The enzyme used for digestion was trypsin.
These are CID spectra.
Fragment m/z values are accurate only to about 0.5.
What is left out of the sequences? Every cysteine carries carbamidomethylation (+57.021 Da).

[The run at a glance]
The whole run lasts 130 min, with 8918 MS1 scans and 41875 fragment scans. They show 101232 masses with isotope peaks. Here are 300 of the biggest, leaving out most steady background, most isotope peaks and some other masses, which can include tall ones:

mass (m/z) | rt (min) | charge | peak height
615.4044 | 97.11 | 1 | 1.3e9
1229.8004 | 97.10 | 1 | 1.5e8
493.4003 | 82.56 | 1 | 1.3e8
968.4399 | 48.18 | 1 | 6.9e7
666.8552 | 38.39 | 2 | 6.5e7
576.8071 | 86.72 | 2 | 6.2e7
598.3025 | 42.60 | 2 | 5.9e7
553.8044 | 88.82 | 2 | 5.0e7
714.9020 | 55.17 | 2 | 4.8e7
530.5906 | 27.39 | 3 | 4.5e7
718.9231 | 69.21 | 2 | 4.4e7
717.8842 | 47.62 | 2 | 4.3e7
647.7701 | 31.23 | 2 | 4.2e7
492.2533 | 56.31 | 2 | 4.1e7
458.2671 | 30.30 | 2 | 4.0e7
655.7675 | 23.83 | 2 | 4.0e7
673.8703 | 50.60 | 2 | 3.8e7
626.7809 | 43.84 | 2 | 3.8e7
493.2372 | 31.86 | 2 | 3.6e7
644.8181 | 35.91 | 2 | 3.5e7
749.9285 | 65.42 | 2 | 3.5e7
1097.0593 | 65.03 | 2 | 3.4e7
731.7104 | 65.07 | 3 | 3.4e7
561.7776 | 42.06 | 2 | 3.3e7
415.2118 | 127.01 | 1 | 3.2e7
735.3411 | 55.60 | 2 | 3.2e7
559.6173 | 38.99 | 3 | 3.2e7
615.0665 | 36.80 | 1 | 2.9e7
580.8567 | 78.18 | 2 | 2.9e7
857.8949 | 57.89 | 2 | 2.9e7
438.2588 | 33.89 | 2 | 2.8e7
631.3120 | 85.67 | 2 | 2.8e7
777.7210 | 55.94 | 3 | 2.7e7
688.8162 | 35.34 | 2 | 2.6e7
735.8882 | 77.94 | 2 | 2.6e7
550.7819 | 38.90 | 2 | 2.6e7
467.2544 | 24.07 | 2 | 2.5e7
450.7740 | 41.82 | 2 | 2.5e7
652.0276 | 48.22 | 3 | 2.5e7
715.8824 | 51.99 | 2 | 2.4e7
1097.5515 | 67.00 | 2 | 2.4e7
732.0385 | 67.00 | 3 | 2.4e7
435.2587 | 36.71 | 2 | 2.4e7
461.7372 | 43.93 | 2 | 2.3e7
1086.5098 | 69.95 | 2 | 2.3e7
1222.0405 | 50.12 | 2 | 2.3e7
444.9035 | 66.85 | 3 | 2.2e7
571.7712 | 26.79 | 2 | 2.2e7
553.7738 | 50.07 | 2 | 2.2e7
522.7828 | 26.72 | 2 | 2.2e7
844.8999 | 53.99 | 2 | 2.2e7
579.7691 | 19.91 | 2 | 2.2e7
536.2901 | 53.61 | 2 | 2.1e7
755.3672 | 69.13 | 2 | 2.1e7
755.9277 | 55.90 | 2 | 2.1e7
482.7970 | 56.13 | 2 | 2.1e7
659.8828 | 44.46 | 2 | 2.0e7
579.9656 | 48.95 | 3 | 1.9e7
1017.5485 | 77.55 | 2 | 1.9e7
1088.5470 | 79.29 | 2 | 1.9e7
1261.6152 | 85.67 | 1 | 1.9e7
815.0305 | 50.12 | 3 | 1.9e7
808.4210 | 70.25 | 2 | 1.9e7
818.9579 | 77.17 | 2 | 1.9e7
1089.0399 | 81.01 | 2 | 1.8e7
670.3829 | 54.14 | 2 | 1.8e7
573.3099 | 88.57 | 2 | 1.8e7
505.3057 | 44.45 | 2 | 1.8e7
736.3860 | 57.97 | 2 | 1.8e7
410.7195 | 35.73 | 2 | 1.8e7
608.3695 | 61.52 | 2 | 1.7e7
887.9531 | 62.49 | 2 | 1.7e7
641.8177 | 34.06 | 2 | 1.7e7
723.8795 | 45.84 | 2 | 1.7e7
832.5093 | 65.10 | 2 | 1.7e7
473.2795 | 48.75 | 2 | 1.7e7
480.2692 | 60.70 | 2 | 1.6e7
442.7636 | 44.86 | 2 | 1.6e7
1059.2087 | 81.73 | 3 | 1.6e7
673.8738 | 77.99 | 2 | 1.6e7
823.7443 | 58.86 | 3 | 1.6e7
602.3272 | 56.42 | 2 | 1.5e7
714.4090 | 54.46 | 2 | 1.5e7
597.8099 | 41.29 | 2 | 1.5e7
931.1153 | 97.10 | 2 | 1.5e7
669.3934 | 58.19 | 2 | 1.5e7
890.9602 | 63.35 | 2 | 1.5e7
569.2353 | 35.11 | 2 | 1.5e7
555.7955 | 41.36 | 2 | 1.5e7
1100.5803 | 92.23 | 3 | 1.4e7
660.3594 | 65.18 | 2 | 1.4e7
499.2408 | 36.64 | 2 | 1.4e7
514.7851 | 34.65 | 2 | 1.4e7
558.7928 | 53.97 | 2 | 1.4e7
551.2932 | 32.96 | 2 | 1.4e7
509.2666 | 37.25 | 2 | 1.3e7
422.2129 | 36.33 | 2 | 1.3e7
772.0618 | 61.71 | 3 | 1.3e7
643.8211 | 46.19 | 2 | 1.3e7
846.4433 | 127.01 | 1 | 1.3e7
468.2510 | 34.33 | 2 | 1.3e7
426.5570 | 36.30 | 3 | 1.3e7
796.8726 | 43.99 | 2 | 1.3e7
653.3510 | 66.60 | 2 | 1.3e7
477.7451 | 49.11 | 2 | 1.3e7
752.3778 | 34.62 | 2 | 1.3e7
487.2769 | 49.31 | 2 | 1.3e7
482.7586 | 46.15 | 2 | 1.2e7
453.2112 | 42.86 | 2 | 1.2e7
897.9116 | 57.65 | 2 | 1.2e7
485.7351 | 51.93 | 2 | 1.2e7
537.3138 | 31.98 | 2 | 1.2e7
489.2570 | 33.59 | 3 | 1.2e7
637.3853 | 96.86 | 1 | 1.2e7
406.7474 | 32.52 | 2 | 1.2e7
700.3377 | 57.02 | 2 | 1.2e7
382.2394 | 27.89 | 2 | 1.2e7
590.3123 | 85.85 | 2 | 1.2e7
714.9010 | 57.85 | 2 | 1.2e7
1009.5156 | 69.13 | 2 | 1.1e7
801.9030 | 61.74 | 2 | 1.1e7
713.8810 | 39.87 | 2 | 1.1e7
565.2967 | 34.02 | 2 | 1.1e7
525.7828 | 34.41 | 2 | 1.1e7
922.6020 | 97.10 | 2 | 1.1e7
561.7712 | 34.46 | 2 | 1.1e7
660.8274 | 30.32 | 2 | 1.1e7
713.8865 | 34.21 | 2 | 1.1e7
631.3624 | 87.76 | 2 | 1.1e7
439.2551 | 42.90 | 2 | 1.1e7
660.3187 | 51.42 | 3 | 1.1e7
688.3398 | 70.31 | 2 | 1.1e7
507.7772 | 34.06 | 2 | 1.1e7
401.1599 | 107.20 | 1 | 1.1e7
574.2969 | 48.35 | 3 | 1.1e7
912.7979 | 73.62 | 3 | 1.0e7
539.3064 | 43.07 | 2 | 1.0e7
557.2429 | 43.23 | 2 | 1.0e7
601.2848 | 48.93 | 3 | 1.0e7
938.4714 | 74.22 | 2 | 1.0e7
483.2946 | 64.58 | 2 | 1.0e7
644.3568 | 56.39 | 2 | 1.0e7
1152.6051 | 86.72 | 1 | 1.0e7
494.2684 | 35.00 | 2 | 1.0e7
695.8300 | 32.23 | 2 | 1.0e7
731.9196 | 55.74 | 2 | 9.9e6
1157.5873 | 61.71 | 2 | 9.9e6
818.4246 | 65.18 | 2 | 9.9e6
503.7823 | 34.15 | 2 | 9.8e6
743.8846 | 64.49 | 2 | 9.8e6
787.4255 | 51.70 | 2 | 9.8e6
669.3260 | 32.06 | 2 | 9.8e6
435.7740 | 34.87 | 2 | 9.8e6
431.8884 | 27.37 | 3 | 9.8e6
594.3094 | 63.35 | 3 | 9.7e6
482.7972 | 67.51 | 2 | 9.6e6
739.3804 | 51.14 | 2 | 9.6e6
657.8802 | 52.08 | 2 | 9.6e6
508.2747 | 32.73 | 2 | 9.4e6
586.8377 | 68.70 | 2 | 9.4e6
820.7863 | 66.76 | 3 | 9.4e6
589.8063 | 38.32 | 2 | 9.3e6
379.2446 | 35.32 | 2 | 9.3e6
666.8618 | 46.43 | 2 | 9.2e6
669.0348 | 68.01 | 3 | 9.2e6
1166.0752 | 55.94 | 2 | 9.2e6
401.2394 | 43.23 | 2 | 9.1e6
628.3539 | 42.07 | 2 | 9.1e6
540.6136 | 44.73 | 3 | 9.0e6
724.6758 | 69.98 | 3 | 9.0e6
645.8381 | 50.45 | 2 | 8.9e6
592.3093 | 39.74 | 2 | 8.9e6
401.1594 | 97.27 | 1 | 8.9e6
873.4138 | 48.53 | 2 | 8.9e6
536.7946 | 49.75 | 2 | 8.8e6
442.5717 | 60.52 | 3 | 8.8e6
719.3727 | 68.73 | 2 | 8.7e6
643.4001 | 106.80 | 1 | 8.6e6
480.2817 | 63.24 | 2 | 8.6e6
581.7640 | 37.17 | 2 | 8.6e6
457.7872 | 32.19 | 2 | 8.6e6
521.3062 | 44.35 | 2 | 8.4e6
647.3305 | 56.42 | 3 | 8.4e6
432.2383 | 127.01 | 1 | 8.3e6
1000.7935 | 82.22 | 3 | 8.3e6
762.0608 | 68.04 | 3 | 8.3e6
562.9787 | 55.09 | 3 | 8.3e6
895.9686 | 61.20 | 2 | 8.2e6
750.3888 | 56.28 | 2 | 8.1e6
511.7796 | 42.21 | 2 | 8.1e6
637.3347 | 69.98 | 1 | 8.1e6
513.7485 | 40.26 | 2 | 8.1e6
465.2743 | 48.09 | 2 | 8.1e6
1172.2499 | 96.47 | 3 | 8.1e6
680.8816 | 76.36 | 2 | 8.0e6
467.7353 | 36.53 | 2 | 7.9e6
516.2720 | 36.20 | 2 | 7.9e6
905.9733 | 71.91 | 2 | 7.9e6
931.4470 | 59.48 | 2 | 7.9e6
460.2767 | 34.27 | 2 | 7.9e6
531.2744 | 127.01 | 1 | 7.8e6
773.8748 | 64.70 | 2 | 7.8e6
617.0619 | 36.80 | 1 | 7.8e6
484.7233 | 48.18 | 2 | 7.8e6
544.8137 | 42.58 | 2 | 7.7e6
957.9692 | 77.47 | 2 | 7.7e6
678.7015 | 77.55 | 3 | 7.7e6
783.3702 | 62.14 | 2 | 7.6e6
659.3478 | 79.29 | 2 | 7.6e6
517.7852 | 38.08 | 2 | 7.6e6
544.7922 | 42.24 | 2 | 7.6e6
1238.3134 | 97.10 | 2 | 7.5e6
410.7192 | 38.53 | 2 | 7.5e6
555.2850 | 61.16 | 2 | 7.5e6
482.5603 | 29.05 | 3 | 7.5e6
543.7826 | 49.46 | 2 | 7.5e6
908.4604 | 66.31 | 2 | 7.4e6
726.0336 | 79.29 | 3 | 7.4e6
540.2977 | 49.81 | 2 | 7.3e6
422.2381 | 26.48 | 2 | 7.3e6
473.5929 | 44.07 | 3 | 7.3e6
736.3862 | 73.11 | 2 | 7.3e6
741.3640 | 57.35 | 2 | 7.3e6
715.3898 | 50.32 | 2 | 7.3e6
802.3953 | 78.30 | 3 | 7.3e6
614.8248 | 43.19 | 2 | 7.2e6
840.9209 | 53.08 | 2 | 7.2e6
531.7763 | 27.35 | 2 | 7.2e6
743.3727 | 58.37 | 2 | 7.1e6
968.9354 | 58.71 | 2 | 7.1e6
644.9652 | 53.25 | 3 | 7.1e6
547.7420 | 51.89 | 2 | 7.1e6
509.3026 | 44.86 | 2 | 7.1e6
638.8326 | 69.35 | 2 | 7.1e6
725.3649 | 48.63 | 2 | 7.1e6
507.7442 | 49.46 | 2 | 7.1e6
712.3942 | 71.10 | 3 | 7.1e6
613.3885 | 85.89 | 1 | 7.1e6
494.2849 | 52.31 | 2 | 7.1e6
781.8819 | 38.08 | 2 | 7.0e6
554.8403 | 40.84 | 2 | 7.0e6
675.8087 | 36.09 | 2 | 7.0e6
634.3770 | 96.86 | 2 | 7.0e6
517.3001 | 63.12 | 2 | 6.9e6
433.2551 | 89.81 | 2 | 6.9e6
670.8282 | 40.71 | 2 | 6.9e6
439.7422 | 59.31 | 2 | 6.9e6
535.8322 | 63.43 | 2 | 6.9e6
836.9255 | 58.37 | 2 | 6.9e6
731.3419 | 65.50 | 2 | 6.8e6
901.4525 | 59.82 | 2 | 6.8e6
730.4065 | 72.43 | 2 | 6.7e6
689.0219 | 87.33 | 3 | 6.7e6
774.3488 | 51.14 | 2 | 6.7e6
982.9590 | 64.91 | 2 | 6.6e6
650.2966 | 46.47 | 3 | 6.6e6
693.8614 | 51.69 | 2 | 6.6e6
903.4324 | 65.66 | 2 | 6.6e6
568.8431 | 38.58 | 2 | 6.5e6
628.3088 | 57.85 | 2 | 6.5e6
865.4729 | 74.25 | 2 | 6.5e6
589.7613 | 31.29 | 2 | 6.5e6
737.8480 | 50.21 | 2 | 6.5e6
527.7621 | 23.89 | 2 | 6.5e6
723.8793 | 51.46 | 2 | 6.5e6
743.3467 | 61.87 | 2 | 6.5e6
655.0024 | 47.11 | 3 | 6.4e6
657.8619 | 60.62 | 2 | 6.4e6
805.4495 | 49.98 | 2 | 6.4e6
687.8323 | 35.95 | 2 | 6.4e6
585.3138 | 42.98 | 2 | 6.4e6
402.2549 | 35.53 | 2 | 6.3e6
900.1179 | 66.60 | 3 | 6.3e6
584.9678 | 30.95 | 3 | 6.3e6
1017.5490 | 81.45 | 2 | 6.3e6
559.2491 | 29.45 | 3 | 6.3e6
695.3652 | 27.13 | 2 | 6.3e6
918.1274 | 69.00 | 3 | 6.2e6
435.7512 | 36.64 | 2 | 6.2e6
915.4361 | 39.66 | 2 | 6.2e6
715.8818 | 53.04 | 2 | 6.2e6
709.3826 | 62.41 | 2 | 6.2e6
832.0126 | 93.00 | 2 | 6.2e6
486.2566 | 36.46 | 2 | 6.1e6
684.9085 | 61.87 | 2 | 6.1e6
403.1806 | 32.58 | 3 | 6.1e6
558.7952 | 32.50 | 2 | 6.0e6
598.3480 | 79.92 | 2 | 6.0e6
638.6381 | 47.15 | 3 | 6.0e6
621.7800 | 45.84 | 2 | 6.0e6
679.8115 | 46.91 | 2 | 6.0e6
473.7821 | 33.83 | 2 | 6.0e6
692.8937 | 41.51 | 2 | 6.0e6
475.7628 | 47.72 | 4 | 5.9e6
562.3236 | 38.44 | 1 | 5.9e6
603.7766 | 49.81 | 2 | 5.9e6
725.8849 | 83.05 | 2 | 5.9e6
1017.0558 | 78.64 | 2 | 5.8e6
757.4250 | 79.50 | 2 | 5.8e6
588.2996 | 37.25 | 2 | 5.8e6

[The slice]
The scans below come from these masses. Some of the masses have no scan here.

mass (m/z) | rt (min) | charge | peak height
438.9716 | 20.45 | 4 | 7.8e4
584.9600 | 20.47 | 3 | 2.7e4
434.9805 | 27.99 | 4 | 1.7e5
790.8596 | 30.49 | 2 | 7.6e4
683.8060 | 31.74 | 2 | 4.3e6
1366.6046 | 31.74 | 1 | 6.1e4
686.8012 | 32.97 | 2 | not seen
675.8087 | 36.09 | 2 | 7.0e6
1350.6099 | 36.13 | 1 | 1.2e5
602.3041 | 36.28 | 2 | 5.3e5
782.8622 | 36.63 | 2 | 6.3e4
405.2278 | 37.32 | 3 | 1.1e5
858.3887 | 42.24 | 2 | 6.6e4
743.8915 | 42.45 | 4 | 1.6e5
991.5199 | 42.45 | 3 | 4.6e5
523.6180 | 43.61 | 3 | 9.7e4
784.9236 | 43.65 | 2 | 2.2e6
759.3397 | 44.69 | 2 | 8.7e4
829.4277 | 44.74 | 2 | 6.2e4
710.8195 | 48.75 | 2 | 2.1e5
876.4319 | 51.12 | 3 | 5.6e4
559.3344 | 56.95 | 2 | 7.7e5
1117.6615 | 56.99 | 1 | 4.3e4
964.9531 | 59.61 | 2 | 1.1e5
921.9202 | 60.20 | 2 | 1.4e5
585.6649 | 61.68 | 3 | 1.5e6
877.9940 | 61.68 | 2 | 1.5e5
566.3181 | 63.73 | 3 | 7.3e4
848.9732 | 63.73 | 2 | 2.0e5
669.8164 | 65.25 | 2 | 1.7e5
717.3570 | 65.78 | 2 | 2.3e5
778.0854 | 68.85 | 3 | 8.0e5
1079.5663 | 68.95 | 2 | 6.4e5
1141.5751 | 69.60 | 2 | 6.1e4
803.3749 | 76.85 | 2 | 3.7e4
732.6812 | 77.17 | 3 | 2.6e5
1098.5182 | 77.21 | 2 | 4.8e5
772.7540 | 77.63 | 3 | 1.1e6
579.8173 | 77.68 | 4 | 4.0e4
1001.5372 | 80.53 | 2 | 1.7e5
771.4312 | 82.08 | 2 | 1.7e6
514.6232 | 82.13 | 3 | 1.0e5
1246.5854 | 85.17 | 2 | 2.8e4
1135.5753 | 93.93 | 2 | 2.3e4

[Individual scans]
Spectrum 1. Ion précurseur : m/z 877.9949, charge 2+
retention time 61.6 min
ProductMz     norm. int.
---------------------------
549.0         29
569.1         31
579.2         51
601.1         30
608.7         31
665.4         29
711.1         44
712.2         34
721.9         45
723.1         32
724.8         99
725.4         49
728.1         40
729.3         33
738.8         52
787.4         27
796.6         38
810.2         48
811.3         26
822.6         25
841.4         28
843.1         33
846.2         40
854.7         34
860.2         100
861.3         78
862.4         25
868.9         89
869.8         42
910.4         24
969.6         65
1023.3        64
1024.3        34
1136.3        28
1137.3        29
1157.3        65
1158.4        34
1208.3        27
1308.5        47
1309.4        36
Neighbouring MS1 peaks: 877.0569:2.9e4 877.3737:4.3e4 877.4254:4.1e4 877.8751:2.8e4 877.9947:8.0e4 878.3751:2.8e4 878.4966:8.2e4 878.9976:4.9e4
Proposed peptide: SPYVTALNVLQAHTLK (90%)
Assigned peaks: y_5 569.1, b_6-H2O 601.1, y_7 810.2, y_7 isotope 811.3, b_8 846.2, precursor-H2O 2+ 868.9, y_9 1023.3, y_9 isotope 1024.3, y_10 1136.3, y_12 1308.5, y_12 isotope 1309.4

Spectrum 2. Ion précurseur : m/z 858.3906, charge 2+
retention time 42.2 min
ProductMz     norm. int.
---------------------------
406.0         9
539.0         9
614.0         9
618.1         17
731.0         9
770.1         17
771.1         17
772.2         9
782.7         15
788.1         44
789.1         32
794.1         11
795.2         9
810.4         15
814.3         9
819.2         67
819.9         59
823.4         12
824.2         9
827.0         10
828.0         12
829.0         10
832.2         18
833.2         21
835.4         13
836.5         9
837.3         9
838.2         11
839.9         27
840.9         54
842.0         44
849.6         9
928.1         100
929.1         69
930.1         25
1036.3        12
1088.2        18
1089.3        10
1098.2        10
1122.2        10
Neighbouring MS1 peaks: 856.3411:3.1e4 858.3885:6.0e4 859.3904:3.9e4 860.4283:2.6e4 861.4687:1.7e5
Proposed peptide: LCESQGIPYEYGSGR (60%); alternatively something else (40%)
Assigned peaks: y_5 539.0, b_5 618.1, b_7-H2O 770.1, b_7-NH3 771.1, b_7-NH3 isotope 772.2, b_7 788.1, y_8 928.1, y_8 isotope 929.1, y_10 1098.2

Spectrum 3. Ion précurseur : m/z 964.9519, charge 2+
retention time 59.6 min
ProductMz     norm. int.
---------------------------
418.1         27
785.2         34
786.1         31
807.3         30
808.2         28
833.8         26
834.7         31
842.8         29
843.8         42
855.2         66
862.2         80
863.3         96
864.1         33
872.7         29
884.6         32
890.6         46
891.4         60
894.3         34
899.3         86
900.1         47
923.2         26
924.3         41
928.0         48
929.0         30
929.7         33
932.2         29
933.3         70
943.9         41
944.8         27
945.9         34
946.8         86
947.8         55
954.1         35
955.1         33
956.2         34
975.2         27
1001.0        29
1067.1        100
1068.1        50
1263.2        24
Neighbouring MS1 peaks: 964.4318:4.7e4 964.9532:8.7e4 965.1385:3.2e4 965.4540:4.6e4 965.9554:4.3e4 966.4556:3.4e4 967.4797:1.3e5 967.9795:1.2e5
Proposed peptide: GM(ox)HNADQALLGGCSAGGLAL (65%); alternatively something else (35%)
Assigned peaks: b_17 2+ 807.3, y_10 862.2, b_9 954.1, y_11 975.2, b_10 1067.1, b_10 isotope 1068.1

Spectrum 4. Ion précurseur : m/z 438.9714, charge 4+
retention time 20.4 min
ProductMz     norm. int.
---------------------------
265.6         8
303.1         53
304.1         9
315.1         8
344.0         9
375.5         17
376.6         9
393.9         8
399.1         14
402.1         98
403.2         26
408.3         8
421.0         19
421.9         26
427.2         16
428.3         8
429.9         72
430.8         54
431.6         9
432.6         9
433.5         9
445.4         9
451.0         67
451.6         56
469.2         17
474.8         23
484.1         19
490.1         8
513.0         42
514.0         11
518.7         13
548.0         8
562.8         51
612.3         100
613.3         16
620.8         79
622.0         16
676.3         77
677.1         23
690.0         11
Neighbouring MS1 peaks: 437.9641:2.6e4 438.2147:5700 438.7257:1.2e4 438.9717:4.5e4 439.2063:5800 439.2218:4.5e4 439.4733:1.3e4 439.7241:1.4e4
Proposed peptide: AQNKEDSHVDVQVQR (99%)
Assigned peaks: y_2 303.1, y_3 402.1, y_3 isotope 403.2, b_10 2+ 562.8, b_11 2+ 612.3, b_12 2+ 676.3

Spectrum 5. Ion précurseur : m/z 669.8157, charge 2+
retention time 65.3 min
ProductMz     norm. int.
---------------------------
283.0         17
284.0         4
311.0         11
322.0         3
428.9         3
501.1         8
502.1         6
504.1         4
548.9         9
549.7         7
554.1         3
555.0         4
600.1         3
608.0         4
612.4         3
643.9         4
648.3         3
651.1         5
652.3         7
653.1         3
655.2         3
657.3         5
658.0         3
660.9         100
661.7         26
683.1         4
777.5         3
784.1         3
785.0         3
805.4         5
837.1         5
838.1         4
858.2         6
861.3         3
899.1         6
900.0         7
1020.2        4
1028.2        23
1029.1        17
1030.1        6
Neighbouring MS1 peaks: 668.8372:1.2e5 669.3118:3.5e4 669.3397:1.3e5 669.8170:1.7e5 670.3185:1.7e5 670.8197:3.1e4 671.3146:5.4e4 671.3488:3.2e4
Proposed peptide: YFEDTEFFIK (99%)
Assigned peaks: a_2 283.0, b_2 311.0, y_4 554.1, b_4 555.0, precursor-H2O 2+ 660.9, y_5 683.1, y_6 784.1, y_8 1028.2, y_8 isotope 1029.1

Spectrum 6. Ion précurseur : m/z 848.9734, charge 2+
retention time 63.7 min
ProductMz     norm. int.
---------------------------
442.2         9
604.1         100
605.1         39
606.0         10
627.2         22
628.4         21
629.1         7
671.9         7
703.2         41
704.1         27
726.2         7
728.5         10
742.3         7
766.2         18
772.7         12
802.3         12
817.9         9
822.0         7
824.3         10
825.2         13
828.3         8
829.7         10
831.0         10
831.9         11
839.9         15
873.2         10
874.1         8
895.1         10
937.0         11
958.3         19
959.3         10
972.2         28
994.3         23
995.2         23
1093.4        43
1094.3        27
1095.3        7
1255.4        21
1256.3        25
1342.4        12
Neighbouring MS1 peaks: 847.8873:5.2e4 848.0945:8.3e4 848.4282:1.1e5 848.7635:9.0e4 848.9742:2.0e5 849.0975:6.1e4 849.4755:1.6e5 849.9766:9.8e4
Proposed peptide: LQISPGEVAVVPQGFR (99%)
Assigned peaks: b_4 442.2, y_5 604.1, y_5 isotope 605.1, y_13 2+ 671.9, y_6 703.2, y_14 2+ 728.5, y_7 802.3, b_8 824.3, precursor-H2O 2+ 839.9, y_8 873.2, b_9 895.1, y_9 972.2, b_10 994.3, b_11 1093.4, b_11 isotope 1094.3, y_12 1255.4, y_13 1342.4

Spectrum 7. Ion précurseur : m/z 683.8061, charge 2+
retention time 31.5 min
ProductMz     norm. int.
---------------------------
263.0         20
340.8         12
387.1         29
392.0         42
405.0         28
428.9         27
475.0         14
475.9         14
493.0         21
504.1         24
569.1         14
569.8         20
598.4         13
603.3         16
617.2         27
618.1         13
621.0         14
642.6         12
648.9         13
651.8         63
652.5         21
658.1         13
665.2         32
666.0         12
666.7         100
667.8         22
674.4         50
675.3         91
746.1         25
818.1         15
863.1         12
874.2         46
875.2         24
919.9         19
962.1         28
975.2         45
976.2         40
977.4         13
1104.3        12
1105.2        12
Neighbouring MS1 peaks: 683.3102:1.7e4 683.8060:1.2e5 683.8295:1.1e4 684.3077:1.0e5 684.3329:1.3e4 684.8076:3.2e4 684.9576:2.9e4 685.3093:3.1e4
Proposed peptide: M(ox)DETGAELVEEK (99%)
Assigned peaks: b_2 263.0, y_3-H2O 387.1, b_3 392.0, y_3 405.0, b_4-H2O 475.0, b_4 493.0, y_4 504.1, y_5 617.2, y_5 isotope 618.1, b_6 621.0, precursor-H2O 2+ 674.4, y_6 746.1, b_8 863.1, y_8 874.2, y_8 isotope 875.2, y_9 975.2, y_10 1104.3

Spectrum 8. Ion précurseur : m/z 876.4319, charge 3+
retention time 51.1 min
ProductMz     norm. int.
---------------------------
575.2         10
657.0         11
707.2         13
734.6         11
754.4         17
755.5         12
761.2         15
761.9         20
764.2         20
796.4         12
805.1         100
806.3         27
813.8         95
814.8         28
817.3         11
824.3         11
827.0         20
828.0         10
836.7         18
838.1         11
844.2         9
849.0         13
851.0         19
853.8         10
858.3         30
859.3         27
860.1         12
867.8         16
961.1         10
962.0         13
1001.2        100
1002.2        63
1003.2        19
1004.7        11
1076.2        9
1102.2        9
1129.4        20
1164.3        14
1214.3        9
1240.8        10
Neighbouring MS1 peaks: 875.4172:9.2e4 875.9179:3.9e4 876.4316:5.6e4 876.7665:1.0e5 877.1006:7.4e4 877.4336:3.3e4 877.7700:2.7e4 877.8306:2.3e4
Proposed peptide: QKENANEAAQVTENVPESIVEEAK (90%)
Assigned peaks: y_5 575.2, b_7-H2O 796.4, b_15-H2O 2+ 805.1, b_15 2+ 813.8, y_15 2+ 836.7, y_9 1001.2, y_9 isotope 1002.2

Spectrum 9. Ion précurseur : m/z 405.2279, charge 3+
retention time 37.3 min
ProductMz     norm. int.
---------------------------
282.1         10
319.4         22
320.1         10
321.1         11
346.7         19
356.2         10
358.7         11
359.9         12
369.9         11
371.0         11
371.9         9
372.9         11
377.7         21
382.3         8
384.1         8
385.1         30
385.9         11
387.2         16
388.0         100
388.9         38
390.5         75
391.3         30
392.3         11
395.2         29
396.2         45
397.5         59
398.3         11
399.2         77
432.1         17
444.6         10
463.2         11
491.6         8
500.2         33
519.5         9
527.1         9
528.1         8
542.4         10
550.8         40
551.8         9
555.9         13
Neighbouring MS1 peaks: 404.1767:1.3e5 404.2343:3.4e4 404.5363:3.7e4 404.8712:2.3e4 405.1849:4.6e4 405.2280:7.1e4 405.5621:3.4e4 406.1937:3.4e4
Proposed peptide: LTGHIPYSLGR (95%)
Assigned peaks: y_6 2+ 346.7, precursor-H2O 3+ 399.2, y_4 432.1, y_9 2+ 500.2, y_10 2+ 550.8

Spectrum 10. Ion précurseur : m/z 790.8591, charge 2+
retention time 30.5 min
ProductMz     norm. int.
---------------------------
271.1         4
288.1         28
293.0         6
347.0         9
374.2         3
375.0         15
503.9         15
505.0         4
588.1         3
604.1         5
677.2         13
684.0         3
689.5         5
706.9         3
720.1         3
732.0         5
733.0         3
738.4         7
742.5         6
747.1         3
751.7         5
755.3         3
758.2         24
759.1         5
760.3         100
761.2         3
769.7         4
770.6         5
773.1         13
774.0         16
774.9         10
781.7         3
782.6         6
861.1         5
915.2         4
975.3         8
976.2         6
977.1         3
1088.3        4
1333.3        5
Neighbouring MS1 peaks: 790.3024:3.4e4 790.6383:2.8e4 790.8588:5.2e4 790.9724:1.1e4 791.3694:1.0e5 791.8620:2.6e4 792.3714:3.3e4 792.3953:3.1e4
Proposed peptide: TM(ox)DEINEQTENLK (90%)
Assigned peaks: y_3 374.2, b_5-H2O 588.1, y_5 604.1, b_6 720.1, y_6 732.0, precursor-H2O 2+ 781.7, y_7 861.1, y_8 975.3, y_8 isotope 976.2, y_9 1088.3

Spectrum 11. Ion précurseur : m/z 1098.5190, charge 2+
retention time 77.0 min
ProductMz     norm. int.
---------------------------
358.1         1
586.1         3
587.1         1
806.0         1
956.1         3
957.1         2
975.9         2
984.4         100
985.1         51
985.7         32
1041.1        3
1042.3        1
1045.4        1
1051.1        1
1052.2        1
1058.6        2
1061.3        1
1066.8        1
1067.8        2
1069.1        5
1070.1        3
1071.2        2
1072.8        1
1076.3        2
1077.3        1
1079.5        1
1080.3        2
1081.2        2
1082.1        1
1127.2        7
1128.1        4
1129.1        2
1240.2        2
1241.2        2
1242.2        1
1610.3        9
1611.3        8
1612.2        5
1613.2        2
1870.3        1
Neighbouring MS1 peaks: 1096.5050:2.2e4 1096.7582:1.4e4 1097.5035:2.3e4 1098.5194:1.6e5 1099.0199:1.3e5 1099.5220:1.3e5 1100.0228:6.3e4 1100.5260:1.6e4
Proposed peptide: DLPPYPSWLPEEEAAYYR (90%)
Assigned peaks: b_5 586.1, b_5 isotope 587.1, b_8 956.1, b_8 isotope 957.1, y_16 2+ 984.4, b_9 1069.1, b_9 isotope 1070.1, y_9 1127.2, y_9 isotope 1128.1, y_10 1240.2, y_10 isotope 1241.2, y_13 1610.3, y_13 isotope 1611.3

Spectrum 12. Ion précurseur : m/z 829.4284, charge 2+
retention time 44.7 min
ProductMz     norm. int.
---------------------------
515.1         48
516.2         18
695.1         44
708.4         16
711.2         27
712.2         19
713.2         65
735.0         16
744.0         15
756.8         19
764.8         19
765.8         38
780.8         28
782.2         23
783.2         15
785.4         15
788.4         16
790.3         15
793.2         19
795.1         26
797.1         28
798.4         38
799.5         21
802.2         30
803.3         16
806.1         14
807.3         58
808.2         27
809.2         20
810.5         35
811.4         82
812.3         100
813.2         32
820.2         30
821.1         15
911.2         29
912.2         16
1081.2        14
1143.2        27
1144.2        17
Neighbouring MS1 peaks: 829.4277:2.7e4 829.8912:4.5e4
Proposed peptide: VSQDM(ox)GIEAPVPISAK (90%)
Assigned peaks: y_5 515.1, y_5 isotope 516.2, y_7 711.2, y_8 782.2, y_8 isotope 783.2, precursor-H2O 2+ 820.2, y_9 911.2, y_9 isotope 912.2, y_11 1081.2, b_11 1143.2, b_11 isotope 1144.2

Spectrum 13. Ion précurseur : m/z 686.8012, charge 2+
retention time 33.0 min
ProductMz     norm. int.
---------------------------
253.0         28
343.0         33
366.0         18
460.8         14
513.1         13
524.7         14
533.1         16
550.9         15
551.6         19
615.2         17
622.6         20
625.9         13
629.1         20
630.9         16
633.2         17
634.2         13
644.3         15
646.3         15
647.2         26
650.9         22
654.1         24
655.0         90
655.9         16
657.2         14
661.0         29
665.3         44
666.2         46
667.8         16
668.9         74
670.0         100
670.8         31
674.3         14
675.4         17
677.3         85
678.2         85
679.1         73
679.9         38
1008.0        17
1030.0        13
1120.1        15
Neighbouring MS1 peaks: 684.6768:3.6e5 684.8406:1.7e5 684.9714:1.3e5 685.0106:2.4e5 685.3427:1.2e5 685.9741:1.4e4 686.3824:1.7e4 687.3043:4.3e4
Proposed peptide: DHIM(ox)TDWDAPR (99%)
Assigned peaks: b_2 253.0, y_3 343.0, b_3 366.0, b_4 513.1, y_10 2+ 629.1, y_5 644.3

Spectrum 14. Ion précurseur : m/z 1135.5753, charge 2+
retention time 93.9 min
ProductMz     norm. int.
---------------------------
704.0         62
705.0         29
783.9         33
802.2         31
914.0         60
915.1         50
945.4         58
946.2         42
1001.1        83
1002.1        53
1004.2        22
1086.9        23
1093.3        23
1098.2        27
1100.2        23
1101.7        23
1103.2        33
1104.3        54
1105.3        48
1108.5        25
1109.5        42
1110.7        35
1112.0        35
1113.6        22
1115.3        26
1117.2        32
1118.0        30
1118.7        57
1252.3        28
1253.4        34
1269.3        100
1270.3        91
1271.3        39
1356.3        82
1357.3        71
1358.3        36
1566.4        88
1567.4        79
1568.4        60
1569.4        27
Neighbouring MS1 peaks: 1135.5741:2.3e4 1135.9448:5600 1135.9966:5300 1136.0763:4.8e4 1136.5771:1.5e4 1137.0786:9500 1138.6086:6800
Proposed peptide: FDYYDPISPWALDIGGSLIK (90%)
Assigned peaks: b_5 704.0, b_5 isotope 705.0, y_15 2+ 783.9, y_8 802.2, b_7 914.0, b_8 1001.1, b_8 isotope 1002.1, y_18 2+ 1004.2, b_9 1098.2, y_12 1269.3, y_12 isotope 1270.3, y_13 1356.3, y_13 isotope 1357.3, y_15 1566.4, y_15 isotope 1567.4

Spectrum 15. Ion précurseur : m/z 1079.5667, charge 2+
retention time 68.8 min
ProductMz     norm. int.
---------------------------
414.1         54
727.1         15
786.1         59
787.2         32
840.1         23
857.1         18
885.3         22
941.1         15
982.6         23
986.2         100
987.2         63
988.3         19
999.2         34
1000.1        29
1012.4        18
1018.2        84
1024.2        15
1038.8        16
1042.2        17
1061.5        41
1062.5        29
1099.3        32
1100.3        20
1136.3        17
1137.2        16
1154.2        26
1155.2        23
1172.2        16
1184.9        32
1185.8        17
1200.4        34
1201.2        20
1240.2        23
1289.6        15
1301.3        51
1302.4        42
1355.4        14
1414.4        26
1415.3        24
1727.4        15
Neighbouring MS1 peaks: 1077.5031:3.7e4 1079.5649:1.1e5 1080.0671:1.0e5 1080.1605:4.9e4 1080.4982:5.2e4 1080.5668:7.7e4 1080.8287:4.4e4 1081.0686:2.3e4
Proposed peptide: VDTNSNLLTTITVDDAAPGLK (90%)
Assigned peaks: y_4 414.1, b_7-NH3 727.1, y_8 786.1, y_8 isotope 787.2, b_8-NH3 840.1, b_8 857.1, y_9 885.3, b_9-NH3 941.1, y_10 986.2, y_10 isotope 987.2, b_10-NH3 1042.2, y_11 1099.3, y_11 isotope 1100.3, b_11-H2O 1154.2, b_11-H2O isotope 1155.2, b_11 1172.2, y_12 1200.4, y_12 isotope 1201.2, y_13 1301.3, y_13 isotope 1302.4, b_13-NH3 1355.4, y_14 1414.4, y_14 isotope 1415.3, b_17-NH3 1727.4

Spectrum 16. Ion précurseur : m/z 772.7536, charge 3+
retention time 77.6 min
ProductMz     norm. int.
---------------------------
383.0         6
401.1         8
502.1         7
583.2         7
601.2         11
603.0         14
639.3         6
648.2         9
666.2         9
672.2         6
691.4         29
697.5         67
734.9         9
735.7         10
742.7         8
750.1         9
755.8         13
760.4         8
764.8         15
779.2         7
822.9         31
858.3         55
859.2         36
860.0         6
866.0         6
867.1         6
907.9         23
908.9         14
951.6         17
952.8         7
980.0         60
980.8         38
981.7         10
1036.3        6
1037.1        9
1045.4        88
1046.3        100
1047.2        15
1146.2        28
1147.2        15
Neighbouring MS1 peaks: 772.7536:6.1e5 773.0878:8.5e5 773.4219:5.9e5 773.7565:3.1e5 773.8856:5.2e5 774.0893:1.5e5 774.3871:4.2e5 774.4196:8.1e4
Proposed peptide: ILMGSVASYVMSNAHVPVTIVK (99%)
Assigned peaks: b_5 502.1, b_6 601.2, b_7 672.2, y_20 3+ 697.5, y_15 2+ 822.9, y_16 2+ 858.3, y_17 2+ 907.9, y_18 2+ 951.6, y_19 2+ or b_19 2+ 980.0, b_20 2+ 1036.3, y_20 2+ 1045.4

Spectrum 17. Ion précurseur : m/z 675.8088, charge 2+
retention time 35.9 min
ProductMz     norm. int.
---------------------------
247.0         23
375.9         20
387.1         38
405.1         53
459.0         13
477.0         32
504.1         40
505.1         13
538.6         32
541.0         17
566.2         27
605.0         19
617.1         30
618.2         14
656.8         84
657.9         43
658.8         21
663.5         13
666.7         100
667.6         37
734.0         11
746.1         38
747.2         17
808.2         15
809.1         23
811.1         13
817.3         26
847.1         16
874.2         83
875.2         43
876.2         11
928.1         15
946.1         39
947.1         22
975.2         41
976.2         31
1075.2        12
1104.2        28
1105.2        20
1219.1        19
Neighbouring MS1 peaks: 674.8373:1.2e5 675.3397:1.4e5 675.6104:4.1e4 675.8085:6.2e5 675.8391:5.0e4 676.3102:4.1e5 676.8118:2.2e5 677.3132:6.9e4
Against scan 7, the neutral mass is about 15.99 Da lighter. Recurring here: that scan's y_3, y_4, y_5, y_6, y_8, y_9 and y_10. Shifted by that mass: that scan's b_2 to 247.0, b_3 to 375.9, b_4 to 477.0, b_6 to 605.0, b_8 to 847.1.
Proposed peptide: MDETGAELVEEK (99%)
Assigned peaks: b_2 247.0, b_3 375.9, y_3 405.1, b_4-H2O 459.0, b_4 477.0, y_4 504.1, y_4 isotope 505.1, b_6 605.0, y_5 617.1, y_5 isotope 618.2, precursor-H2O 2+ 666.7, b_7 734.0, y_6 746.1, y_6 isotope 747.2, y_7 817.3, b_8 847.1, y_8 874.2, y_8 isotope 875.2, b_9-H2O 928.1, b_9 946.1, b_9 isotope 947.1, y_9 975.2, y_9 isotope 976.2, b_10 1075.2, y_10 1104.2, y_10 isotope 1105.2

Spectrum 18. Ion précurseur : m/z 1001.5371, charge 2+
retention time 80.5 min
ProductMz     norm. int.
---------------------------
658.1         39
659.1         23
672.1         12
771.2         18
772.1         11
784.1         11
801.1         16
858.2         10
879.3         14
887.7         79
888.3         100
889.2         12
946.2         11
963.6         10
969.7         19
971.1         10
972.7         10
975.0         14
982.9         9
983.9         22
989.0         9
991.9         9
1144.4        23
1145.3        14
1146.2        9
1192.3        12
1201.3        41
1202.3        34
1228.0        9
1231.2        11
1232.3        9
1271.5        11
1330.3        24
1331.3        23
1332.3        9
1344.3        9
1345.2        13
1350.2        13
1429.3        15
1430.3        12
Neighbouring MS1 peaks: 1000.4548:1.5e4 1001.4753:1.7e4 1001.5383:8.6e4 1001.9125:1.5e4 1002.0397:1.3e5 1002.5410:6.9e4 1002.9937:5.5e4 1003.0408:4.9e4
Proposed peptide: LNPTFVEGPFELPLSSVR (90%)
Assigned peaks: y_6 658.1, b_6 672.1, y_7 771.2, y_7 isotope 772.1, b_7-NH3 784.1, b_7 801.1, b_8 858.2, y_16 2+ 888.3, y_10 1144.4, y_10 isotope 1145.3, y_11 1201.3, y_11 isotope 1202.3, b_11 1231.2, b_11 isotope 1232.3, y_12 1330.3, y_12 isotope 1331.3

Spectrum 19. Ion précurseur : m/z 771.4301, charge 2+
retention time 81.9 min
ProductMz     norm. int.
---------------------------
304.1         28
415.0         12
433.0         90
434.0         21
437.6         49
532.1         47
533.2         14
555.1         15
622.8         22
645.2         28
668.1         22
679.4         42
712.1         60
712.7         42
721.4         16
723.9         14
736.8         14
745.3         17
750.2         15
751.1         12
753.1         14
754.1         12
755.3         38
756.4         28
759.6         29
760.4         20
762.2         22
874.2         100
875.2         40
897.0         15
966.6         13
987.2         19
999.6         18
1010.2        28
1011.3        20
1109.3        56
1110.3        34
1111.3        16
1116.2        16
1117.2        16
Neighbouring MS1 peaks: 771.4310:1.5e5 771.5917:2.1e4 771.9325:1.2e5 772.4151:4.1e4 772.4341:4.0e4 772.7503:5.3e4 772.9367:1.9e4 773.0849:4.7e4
Proposed peptide: AILQEITQLVEER (99%)
Assigned peaks: y_2 304.1, y_3-H2O 415.0, y_3 433.0, y_3 isotope 434.0, y_7 2+ 437.6, y_4 532.1, y_4 isotope 533.2, b_5 555.1, y_10 2+ 622.8, y_5 645.2, b_6 668.1, y_11 2+ 679.4, precursor-H2O 2+ 762.2, y_7 874.2, y_7 isotope 875.2, y_8 987.2, b_9 1010.2, b_9 isotope 1011.3, b_10 1109.3, b_10 isotope 1110.3, y_9 1116.2

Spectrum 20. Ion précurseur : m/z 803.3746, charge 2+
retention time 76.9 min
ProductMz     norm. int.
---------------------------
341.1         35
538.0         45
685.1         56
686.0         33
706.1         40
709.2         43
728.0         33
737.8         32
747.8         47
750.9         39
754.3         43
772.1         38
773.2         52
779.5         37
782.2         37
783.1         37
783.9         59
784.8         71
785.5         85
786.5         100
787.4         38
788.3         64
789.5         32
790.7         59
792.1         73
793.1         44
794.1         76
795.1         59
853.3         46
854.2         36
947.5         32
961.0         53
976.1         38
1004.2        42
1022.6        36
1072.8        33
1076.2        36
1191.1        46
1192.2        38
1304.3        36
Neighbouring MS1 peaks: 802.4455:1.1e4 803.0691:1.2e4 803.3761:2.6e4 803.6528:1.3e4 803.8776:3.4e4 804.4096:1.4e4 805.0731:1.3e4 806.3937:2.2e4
Proposed peptide: TSILDDFEFYEAR (99%)
Assigned peaks: y_4 538.0, y_5 685.1, y_5 isotope 686.0, y_11 2+ 709.2, b_7 792.1, b_7 isotope 793.1, precursor-H2O 2+ 794.1, y_8 1076.2, y_10 1304.3

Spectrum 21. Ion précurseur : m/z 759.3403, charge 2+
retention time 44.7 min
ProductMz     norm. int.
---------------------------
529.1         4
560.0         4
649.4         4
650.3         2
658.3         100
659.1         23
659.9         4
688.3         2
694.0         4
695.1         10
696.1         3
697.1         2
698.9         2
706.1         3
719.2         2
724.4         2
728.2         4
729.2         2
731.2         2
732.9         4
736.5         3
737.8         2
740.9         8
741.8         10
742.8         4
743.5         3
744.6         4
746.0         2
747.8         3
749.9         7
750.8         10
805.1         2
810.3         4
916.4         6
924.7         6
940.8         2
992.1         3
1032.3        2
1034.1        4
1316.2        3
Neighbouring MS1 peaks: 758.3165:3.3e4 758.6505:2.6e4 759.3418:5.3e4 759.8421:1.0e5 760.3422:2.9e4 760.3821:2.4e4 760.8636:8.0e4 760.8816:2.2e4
Proposed peptide: unidentified

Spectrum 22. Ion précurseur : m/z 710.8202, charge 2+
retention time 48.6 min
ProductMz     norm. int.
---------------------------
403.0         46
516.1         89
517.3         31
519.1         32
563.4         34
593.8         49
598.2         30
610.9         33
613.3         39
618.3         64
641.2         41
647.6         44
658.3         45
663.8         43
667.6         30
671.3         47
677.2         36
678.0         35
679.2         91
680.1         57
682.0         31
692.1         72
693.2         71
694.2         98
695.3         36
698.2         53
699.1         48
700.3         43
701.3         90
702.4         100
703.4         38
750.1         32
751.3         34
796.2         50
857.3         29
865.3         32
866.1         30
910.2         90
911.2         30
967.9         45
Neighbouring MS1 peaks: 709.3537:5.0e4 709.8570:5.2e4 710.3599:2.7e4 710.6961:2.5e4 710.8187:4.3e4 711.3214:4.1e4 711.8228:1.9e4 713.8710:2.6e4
Proposed peptide: YAFECAYLNNR (99%)
Assigned peaks: y_3 403.0, y_4 516.1, y_4 isotope 517.3, y_9 2+ 593.8, b_5 671.3, y_5 679.2, y_6 750.1, y_7 910.2, y_7 isotope 911.2

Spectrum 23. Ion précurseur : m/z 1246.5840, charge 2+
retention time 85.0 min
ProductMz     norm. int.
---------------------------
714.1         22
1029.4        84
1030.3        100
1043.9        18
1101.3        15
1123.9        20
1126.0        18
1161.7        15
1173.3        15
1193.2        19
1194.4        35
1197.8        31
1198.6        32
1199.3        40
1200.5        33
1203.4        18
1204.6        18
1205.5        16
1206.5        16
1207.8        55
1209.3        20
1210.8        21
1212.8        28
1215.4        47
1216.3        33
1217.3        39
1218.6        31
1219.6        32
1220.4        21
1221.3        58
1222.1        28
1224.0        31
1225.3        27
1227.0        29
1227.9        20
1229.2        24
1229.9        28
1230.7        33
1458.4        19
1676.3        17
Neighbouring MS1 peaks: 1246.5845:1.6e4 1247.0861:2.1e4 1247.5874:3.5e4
Proposed peptide: VQEAACSAFATLEEEAAEELAPR (60%); alternatively GGSTGYDNAVALPAGGRGDEEELEK (10%); alternatively something else (30%)
More than one sequence is compatible with the scan.
Assigned peaks under the best match: -

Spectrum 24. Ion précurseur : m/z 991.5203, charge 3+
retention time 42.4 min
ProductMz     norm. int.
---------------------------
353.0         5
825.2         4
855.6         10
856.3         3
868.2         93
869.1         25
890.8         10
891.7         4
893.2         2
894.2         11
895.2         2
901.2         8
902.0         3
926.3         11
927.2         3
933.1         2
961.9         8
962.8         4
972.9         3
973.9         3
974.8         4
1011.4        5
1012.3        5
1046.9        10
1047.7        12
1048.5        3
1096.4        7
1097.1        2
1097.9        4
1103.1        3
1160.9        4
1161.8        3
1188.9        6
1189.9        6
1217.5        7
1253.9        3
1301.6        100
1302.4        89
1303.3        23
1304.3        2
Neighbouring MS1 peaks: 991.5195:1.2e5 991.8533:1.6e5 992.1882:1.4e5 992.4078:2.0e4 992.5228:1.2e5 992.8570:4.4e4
Proposed peptide: LASVPAGGGAVAVAAAPAGGGAAAGGAAAEPAKEEK (90%)
Assigned peaks: y_20 2+ 855.6, y_32 3+ 868.2, y_21 2+ 890.8, y_22 2+ 926.3, y_23 2+ 961.9, y_24 2+ 1011.4, y_25 2+ 1046.9, y_26 2+ 1096.4, y_28 2+ 1160.9, y_30 2+ 1217.5, y_32 2+ 1301.6

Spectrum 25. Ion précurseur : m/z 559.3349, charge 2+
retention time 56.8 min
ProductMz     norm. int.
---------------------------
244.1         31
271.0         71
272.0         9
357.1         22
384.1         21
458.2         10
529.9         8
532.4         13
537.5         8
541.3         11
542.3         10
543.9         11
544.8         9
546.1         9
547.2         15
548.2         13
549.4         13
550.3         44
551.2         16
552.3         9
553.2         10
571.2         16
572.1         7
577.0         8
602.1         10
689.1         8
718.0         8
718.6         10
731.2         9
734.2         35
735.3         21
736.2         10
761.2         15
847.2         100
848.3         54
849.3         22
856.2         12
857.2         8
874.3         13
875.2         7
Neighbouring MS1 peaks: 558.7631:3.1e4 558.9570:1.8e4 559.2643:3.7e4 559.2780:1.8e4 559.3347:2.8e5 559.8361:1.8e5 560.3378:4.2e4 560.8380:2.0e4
Proposed peptide: NGVLYITIPK (99%)
Assigned peaks: y_2 244.1, b_3 271.0, y_3 357.1, b_4 384.1, y_4 458.2, b_5-NH3 529.9, b_5 547.2, precursor-H2O 2+ 550.3, y_5-H2O 553.2, y_5 571.2, y_5 isotope 572.1, y_6 734.2, y_6 isotope 735.3, b_7 761.2, y_7 847.2, y_7 isotope 848.3, b_8-H2O 856.2, b_8 874.3, b_8 isotope 875.2

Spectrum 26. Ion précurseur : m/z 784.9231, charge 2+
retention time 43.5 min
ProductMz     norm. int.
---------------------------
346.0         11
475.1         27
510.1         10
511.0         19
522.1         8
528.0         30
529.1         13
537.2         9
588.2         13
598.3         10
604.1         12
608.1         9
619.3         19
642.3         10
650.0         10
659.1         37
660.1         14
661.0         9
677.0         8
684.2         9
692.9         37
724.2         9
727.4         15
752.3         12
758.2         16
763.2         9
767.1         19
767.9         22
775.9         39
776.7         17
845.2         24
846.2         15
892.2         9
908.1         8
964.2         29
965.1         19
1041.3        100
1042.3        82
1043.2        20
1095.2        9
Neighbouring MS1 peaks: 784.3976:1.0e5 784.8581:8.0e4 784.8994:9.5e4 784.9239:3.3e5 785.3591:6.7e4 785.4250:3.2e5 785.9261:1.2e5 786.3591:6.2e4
Proposed peptide: ALTNQPVSVAIEGGGR (99%)
Assigned peaks: y_4 346.0, y_5 475.1, b_5-H2O 510.1, b_5-NH3 511.0, b_5 528.0, b_5 isotope 529.1, y_6 588.2, b_6-NH3 608.1, y_13 2+ 642.3, y_7 659.1, y_7 isotope 660.1, y_14 2+ 692.9, b_7 724.2, y_8 758.2, precursor-H2O 2+ 775.9, y_9 845.2, y_9 isotope 846.2, y_11 1041.3, y_11 isotope 1042.3

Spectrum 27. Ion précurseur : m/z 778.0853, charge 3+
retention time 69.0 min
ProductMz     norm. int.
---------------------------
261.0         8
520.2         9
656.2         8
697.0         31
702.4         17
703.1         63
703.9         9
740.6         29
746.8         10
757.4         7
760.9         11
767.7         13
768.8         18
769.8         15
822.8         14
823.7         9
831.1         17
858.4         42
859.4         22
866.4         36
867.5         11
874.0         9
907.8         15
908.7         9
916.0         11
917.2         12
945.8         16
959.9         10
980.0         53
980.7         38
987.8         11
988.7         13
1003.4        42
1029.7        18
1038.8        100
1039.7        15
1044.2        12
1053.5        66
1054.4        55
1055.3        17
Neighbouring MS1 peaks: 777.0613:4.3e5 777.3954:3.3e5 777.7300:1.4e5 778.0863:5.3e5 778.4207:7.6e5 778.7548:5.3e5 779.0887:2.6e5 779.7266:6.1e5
Compared with scan 16, the neutral mass is about 16.00 Da heavier. The peaks in common include scan 16's y_15 2+, y_16 2+ and y_17 2+. Shifted by that mass, divided by the ion's charge: that scan's b_20 2+ to 1044.2, y_20 2+ to 1053.5, y_20 3+ to 703.1.
Proposed peptide: ILM(ox)GSVASYVMSNAHVPVTIVK (75%); alternatively ILMGSVASYVM(ox)SNAHVPVTIVK (15%)
Localization is not certain.
Assigned peaks under the best match: y_14 3+ 520.2, y_6 656.2, y_20 3+ 703.1, y_21 3+ 740.6, b_8-H2O 757.4, y_15 2+ 822.8, y_16 2+ 858.4, y_17 2+ 907.8, y_19 2+ 980.0, b_19 2+ 987.8, b_20 2+ 1044.2, y_20 2+ 1053.5

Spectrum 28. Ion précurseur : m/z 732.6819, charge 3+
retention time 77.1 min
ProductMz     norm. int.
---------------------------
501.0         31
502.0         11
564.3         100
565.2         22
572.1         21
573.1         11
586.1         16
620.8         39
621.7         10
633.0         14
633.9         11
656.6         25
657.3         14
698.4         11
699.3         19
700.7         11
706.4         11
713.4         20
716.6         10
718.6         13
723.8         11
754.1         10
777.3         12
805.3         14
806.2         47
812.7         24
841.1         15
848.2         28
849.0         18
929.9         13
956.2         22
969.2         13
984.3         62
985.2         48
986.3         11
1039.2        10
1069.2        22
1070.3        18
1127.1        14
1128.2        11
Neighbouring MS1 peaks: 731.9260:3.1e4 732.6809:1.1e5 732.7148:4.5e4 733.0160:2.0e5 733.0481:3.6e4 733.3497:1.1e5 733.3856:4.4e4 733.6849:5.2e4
The same neutral mass as scan 11, at another charge and at about the same time. The peaks in common include that scan's b_5, b_8, b_9, y_9 and y_16 2+.
Proposed peptide: DLPPYPSWLPEEEAAYYR (90%)
Assigned peaks: y_3 501.0, y_3 isotope 502.0, y_9 2+ 564.3, y_4 572.1, b_5 586.1, y_10 2+ 620.8, y_6-H2O 754.1, b_13 2+ 777.3, y_13 2+ 806.2, b_14 2+ 812.7, b_15 2+ 848.2, b_16 2+ 929.9, b_8 956.2, y_16 2+ 984.3, b_9 1069.2, b_9 isotope 1070.3, y_9 1127.1, y_9 isotope 1128.2

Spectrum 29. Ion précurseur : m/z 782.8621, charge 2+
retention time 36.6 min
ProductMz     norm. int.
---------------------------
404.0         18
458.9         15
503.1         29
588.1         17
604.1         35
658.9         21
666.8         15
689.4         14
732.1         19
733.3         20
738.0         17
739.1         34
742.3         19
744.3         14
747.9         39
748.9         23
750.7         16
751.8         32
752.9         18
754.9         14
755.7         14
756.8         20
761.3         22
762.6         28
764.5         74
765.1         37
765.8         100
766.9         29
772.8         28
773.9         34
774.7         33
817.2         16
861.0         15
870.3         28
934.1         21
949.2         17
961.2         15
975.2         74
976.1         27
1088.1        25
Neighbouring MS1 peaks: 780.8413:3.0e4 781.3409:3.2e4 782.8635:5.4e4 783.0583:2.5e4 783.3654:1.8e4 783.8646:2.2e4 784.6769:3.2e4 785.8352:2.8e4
Compared with scan 10, this peptide measures about 15.99 Da lighter. The peaks in common include scan 10's y_5, y_6, y_7, y_8 and y_9.
Proposed peptide: TMDEINEQTENLK (99%)
Assigned peaks: b_4-H2O 458.9, y_4 503.1, y_5 604.1, y_11 2+ 666.8, y_6 732.1, precursor-H2O 2+ 773.9, y_7 861.0, b_8 961.2, y_8 975.2, y_8 isotope 976.1, y_9 1088.1

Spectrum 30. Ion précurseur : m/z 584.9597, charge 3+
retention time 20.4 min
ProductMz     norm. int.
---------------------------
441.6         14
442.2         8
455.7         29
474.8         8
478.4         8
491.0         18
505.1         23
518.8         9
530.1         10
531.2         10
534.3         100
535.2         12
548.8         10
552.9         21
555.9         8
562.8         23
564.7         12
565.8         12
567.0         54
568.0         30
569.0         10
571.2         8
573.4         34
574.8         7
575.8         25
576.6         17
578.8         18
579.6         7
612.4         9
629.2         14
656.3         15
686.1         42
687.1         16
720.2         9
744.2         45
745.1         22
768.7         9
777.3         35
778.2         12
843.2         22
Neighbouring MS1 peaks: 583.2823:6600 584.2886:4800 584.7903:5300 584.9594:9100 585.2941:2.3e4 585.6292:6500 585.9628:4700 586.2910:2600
Proposed peptide: AQNKEDSHVDVQVQR (99%)
Assigned peaks: b_4 442.2, b_8 2+ 455.7, b_9 2+ 505.1, y_4 530.1, y_9 2+ 534.3, b_10 2+ 562.8, b_5 571.2, b_11 2+ 612.4, y_5 629.2, y_11 2+ 656.3, b_6 686.1, b_6 isotope 687.1, y_12 2+ 720.2, y_6 744.2, y_6 isotope 745.1, y_13 2+ 777.3, y_7 843.2

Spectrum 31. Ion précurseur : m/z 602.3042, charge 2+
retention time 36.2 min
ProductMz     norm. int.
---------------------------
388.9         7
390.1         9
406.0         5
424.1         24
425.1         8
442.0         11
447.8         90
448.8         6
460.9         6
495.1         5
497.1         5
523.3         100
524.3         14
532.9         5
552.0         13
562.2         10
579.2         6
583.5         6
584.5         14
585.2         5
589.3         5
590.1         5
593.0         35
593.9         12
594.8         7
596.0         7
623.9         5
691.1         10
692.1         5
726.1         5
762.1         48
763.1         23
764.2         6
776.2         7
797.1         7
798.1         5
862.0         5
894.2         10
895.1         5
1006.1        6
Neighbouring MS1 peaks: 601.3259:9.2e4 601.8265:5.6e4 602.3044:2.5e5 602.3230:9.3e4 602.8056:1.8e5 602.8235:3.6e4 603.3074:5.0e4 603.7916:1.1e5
Proposed peptide: TGPSVAETAWGK (99%)
Assigned peaks: y_3 390.1, b_5-H2O 424.1, b_5-H2O isotope 425.1, b_5 442.0, y_4 460.9, b_6-H2O 495.1, y_10 2+ 523.3, y_11 2+ 552.0, y_5 562.2, precursor-H2O 2+ 593.0, y_6 691.1, y_6 isotope 692.1, y_7 762.1, y_7 isotope 763.1

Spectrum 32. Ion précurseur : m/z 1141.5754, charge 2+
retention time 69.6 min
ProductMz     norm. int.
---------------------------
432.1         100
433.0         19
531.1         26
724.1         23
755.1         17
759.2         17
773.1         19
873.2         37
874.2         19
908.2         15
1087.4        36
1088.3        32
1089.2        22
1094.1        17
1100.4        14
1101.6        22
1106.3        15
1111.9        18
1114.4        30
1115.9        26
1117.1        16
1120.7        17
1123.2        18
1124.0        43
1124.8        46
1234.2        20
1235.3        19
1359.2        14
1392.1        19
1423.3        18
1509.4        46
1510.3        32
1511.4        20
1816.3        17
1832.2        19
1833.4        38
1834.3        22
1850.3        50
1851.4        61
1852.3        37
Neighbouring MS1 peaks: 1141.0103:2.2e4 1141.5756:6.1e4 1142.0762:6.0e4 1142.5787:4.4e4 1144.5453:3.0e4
Proposed peptide: LDTESNISSTFTINDIVPSTK (90%)
Assigned peaks: y_4 432.1, y_4 isotope 433.0, y_5 531.1, b_7-H2O or y_14 2+ 755.1, y_7 759.2, b_7 773.1, y_8 873.2, y_8 isotope 874.2, y_10 1087.4, y_11 1234.2, y_11 isotope 1235.3, y_14 1509.4, y_14 isotope 1510.3

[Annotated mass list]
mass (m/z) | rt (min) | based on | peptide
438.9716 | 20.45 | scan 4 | AQNKEDSHVDVQVQR
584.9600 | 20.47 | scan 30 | AQNKEDSHVDVQVQR
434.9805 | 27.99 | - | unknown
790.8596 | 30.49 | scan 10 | TM(ox)DEINEQTENLK
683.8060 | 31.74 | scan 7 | M(ox)DETGAELVEEK
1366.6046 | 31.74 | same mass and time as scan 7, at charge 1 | M(ox)DETGAELVEEK
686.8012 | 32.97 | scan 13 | DHIM(ox)TDWDAPR
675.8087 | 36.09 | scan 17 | MDETGAELVEEK
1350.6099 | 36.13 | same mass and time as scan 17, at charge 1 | MDETGAELVEEK
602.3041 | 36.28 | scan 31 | TGPSVAETAWGK
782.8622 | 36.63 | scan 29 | TMDEINEQTENLK
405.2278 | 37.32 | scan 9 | LTGHIPYSLGR
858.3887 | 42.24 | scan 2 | LCESQGIPYEYGSGR (uncertain)
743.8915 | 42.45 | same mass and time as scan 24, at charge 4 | LASVPAGGGAVAVAAAPAGGGAAAGGAAAEPAKEEK
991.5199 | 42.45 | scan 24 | LASVPAGGGAVAVAAAPAGGGAAAGGAAAEPAKEEK
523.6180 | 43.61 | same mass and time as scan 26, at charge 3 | ALTNQPVSVAIEGGGR
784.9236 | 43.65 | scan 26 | ALTNQPVSVAIEGGGR
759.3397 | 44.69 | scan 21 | unknown
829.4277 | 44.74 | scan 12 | VSQDM(ox)GIEAPVPISAK
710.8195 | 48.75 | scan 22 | YAFECAYLNNR
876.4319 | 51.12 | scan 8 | QKENANEAAQVTENVPESIVEEAK
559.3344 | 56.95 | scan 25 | NGVLYITIPK
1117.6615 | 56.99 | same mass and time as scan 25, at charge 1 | NGVLYITIPK
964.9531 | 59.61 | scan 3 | GM(ox)HNADQALLGGCSAGGLAL (uncertain)
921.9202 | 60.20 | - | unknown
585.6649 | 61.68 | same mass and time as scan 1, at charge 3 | SPYVTALNVLQAHTLK
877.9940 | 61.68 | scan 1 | SPYVTALNVLQAHTLK
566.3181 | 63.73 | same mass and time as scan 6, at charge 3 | LQISPGEVAVVPQGFR
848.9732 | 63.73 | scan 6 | LQISPGEVAVVPQGFR
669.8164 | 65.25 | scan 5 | YFEDTEFFIK
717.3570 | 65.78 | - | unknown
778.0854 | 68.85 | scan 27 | ILM(ox)GSVASYVMSNAHVPVTIVK (site uncertain)
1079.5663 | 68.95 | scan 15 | VDTNSNLLTTITVDDAAPGLK
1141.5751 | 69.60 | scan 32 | LDTESNISSTFTINDIVPSTK
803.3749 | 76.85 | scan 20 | TSILDDFEFYEAR
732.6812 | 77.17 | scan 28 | DLPPYPSWLPEEEAAYYR
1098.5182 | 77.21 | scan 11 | DLPPYPSWLPEEEAAYYR
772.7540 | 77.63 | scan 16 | ILMGSVASYVMSNAHVPVTIVK
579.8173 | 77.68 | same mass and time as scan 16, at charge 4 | ILMGSVASYVMSNAHVPVTIVK
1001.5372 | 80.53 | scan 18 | LNPTFVEGPFELPLSSVR
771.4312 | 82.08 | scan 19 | AILQEITQLVEER
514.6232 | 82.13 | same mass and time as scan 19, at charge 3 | AILQEITQLVEER
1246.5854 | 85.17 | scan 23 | VQEAACSAFATLEEEAAEELAPR (uncertain)
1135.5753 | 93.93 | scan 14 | FDYYDPISPWALDIGGSLIK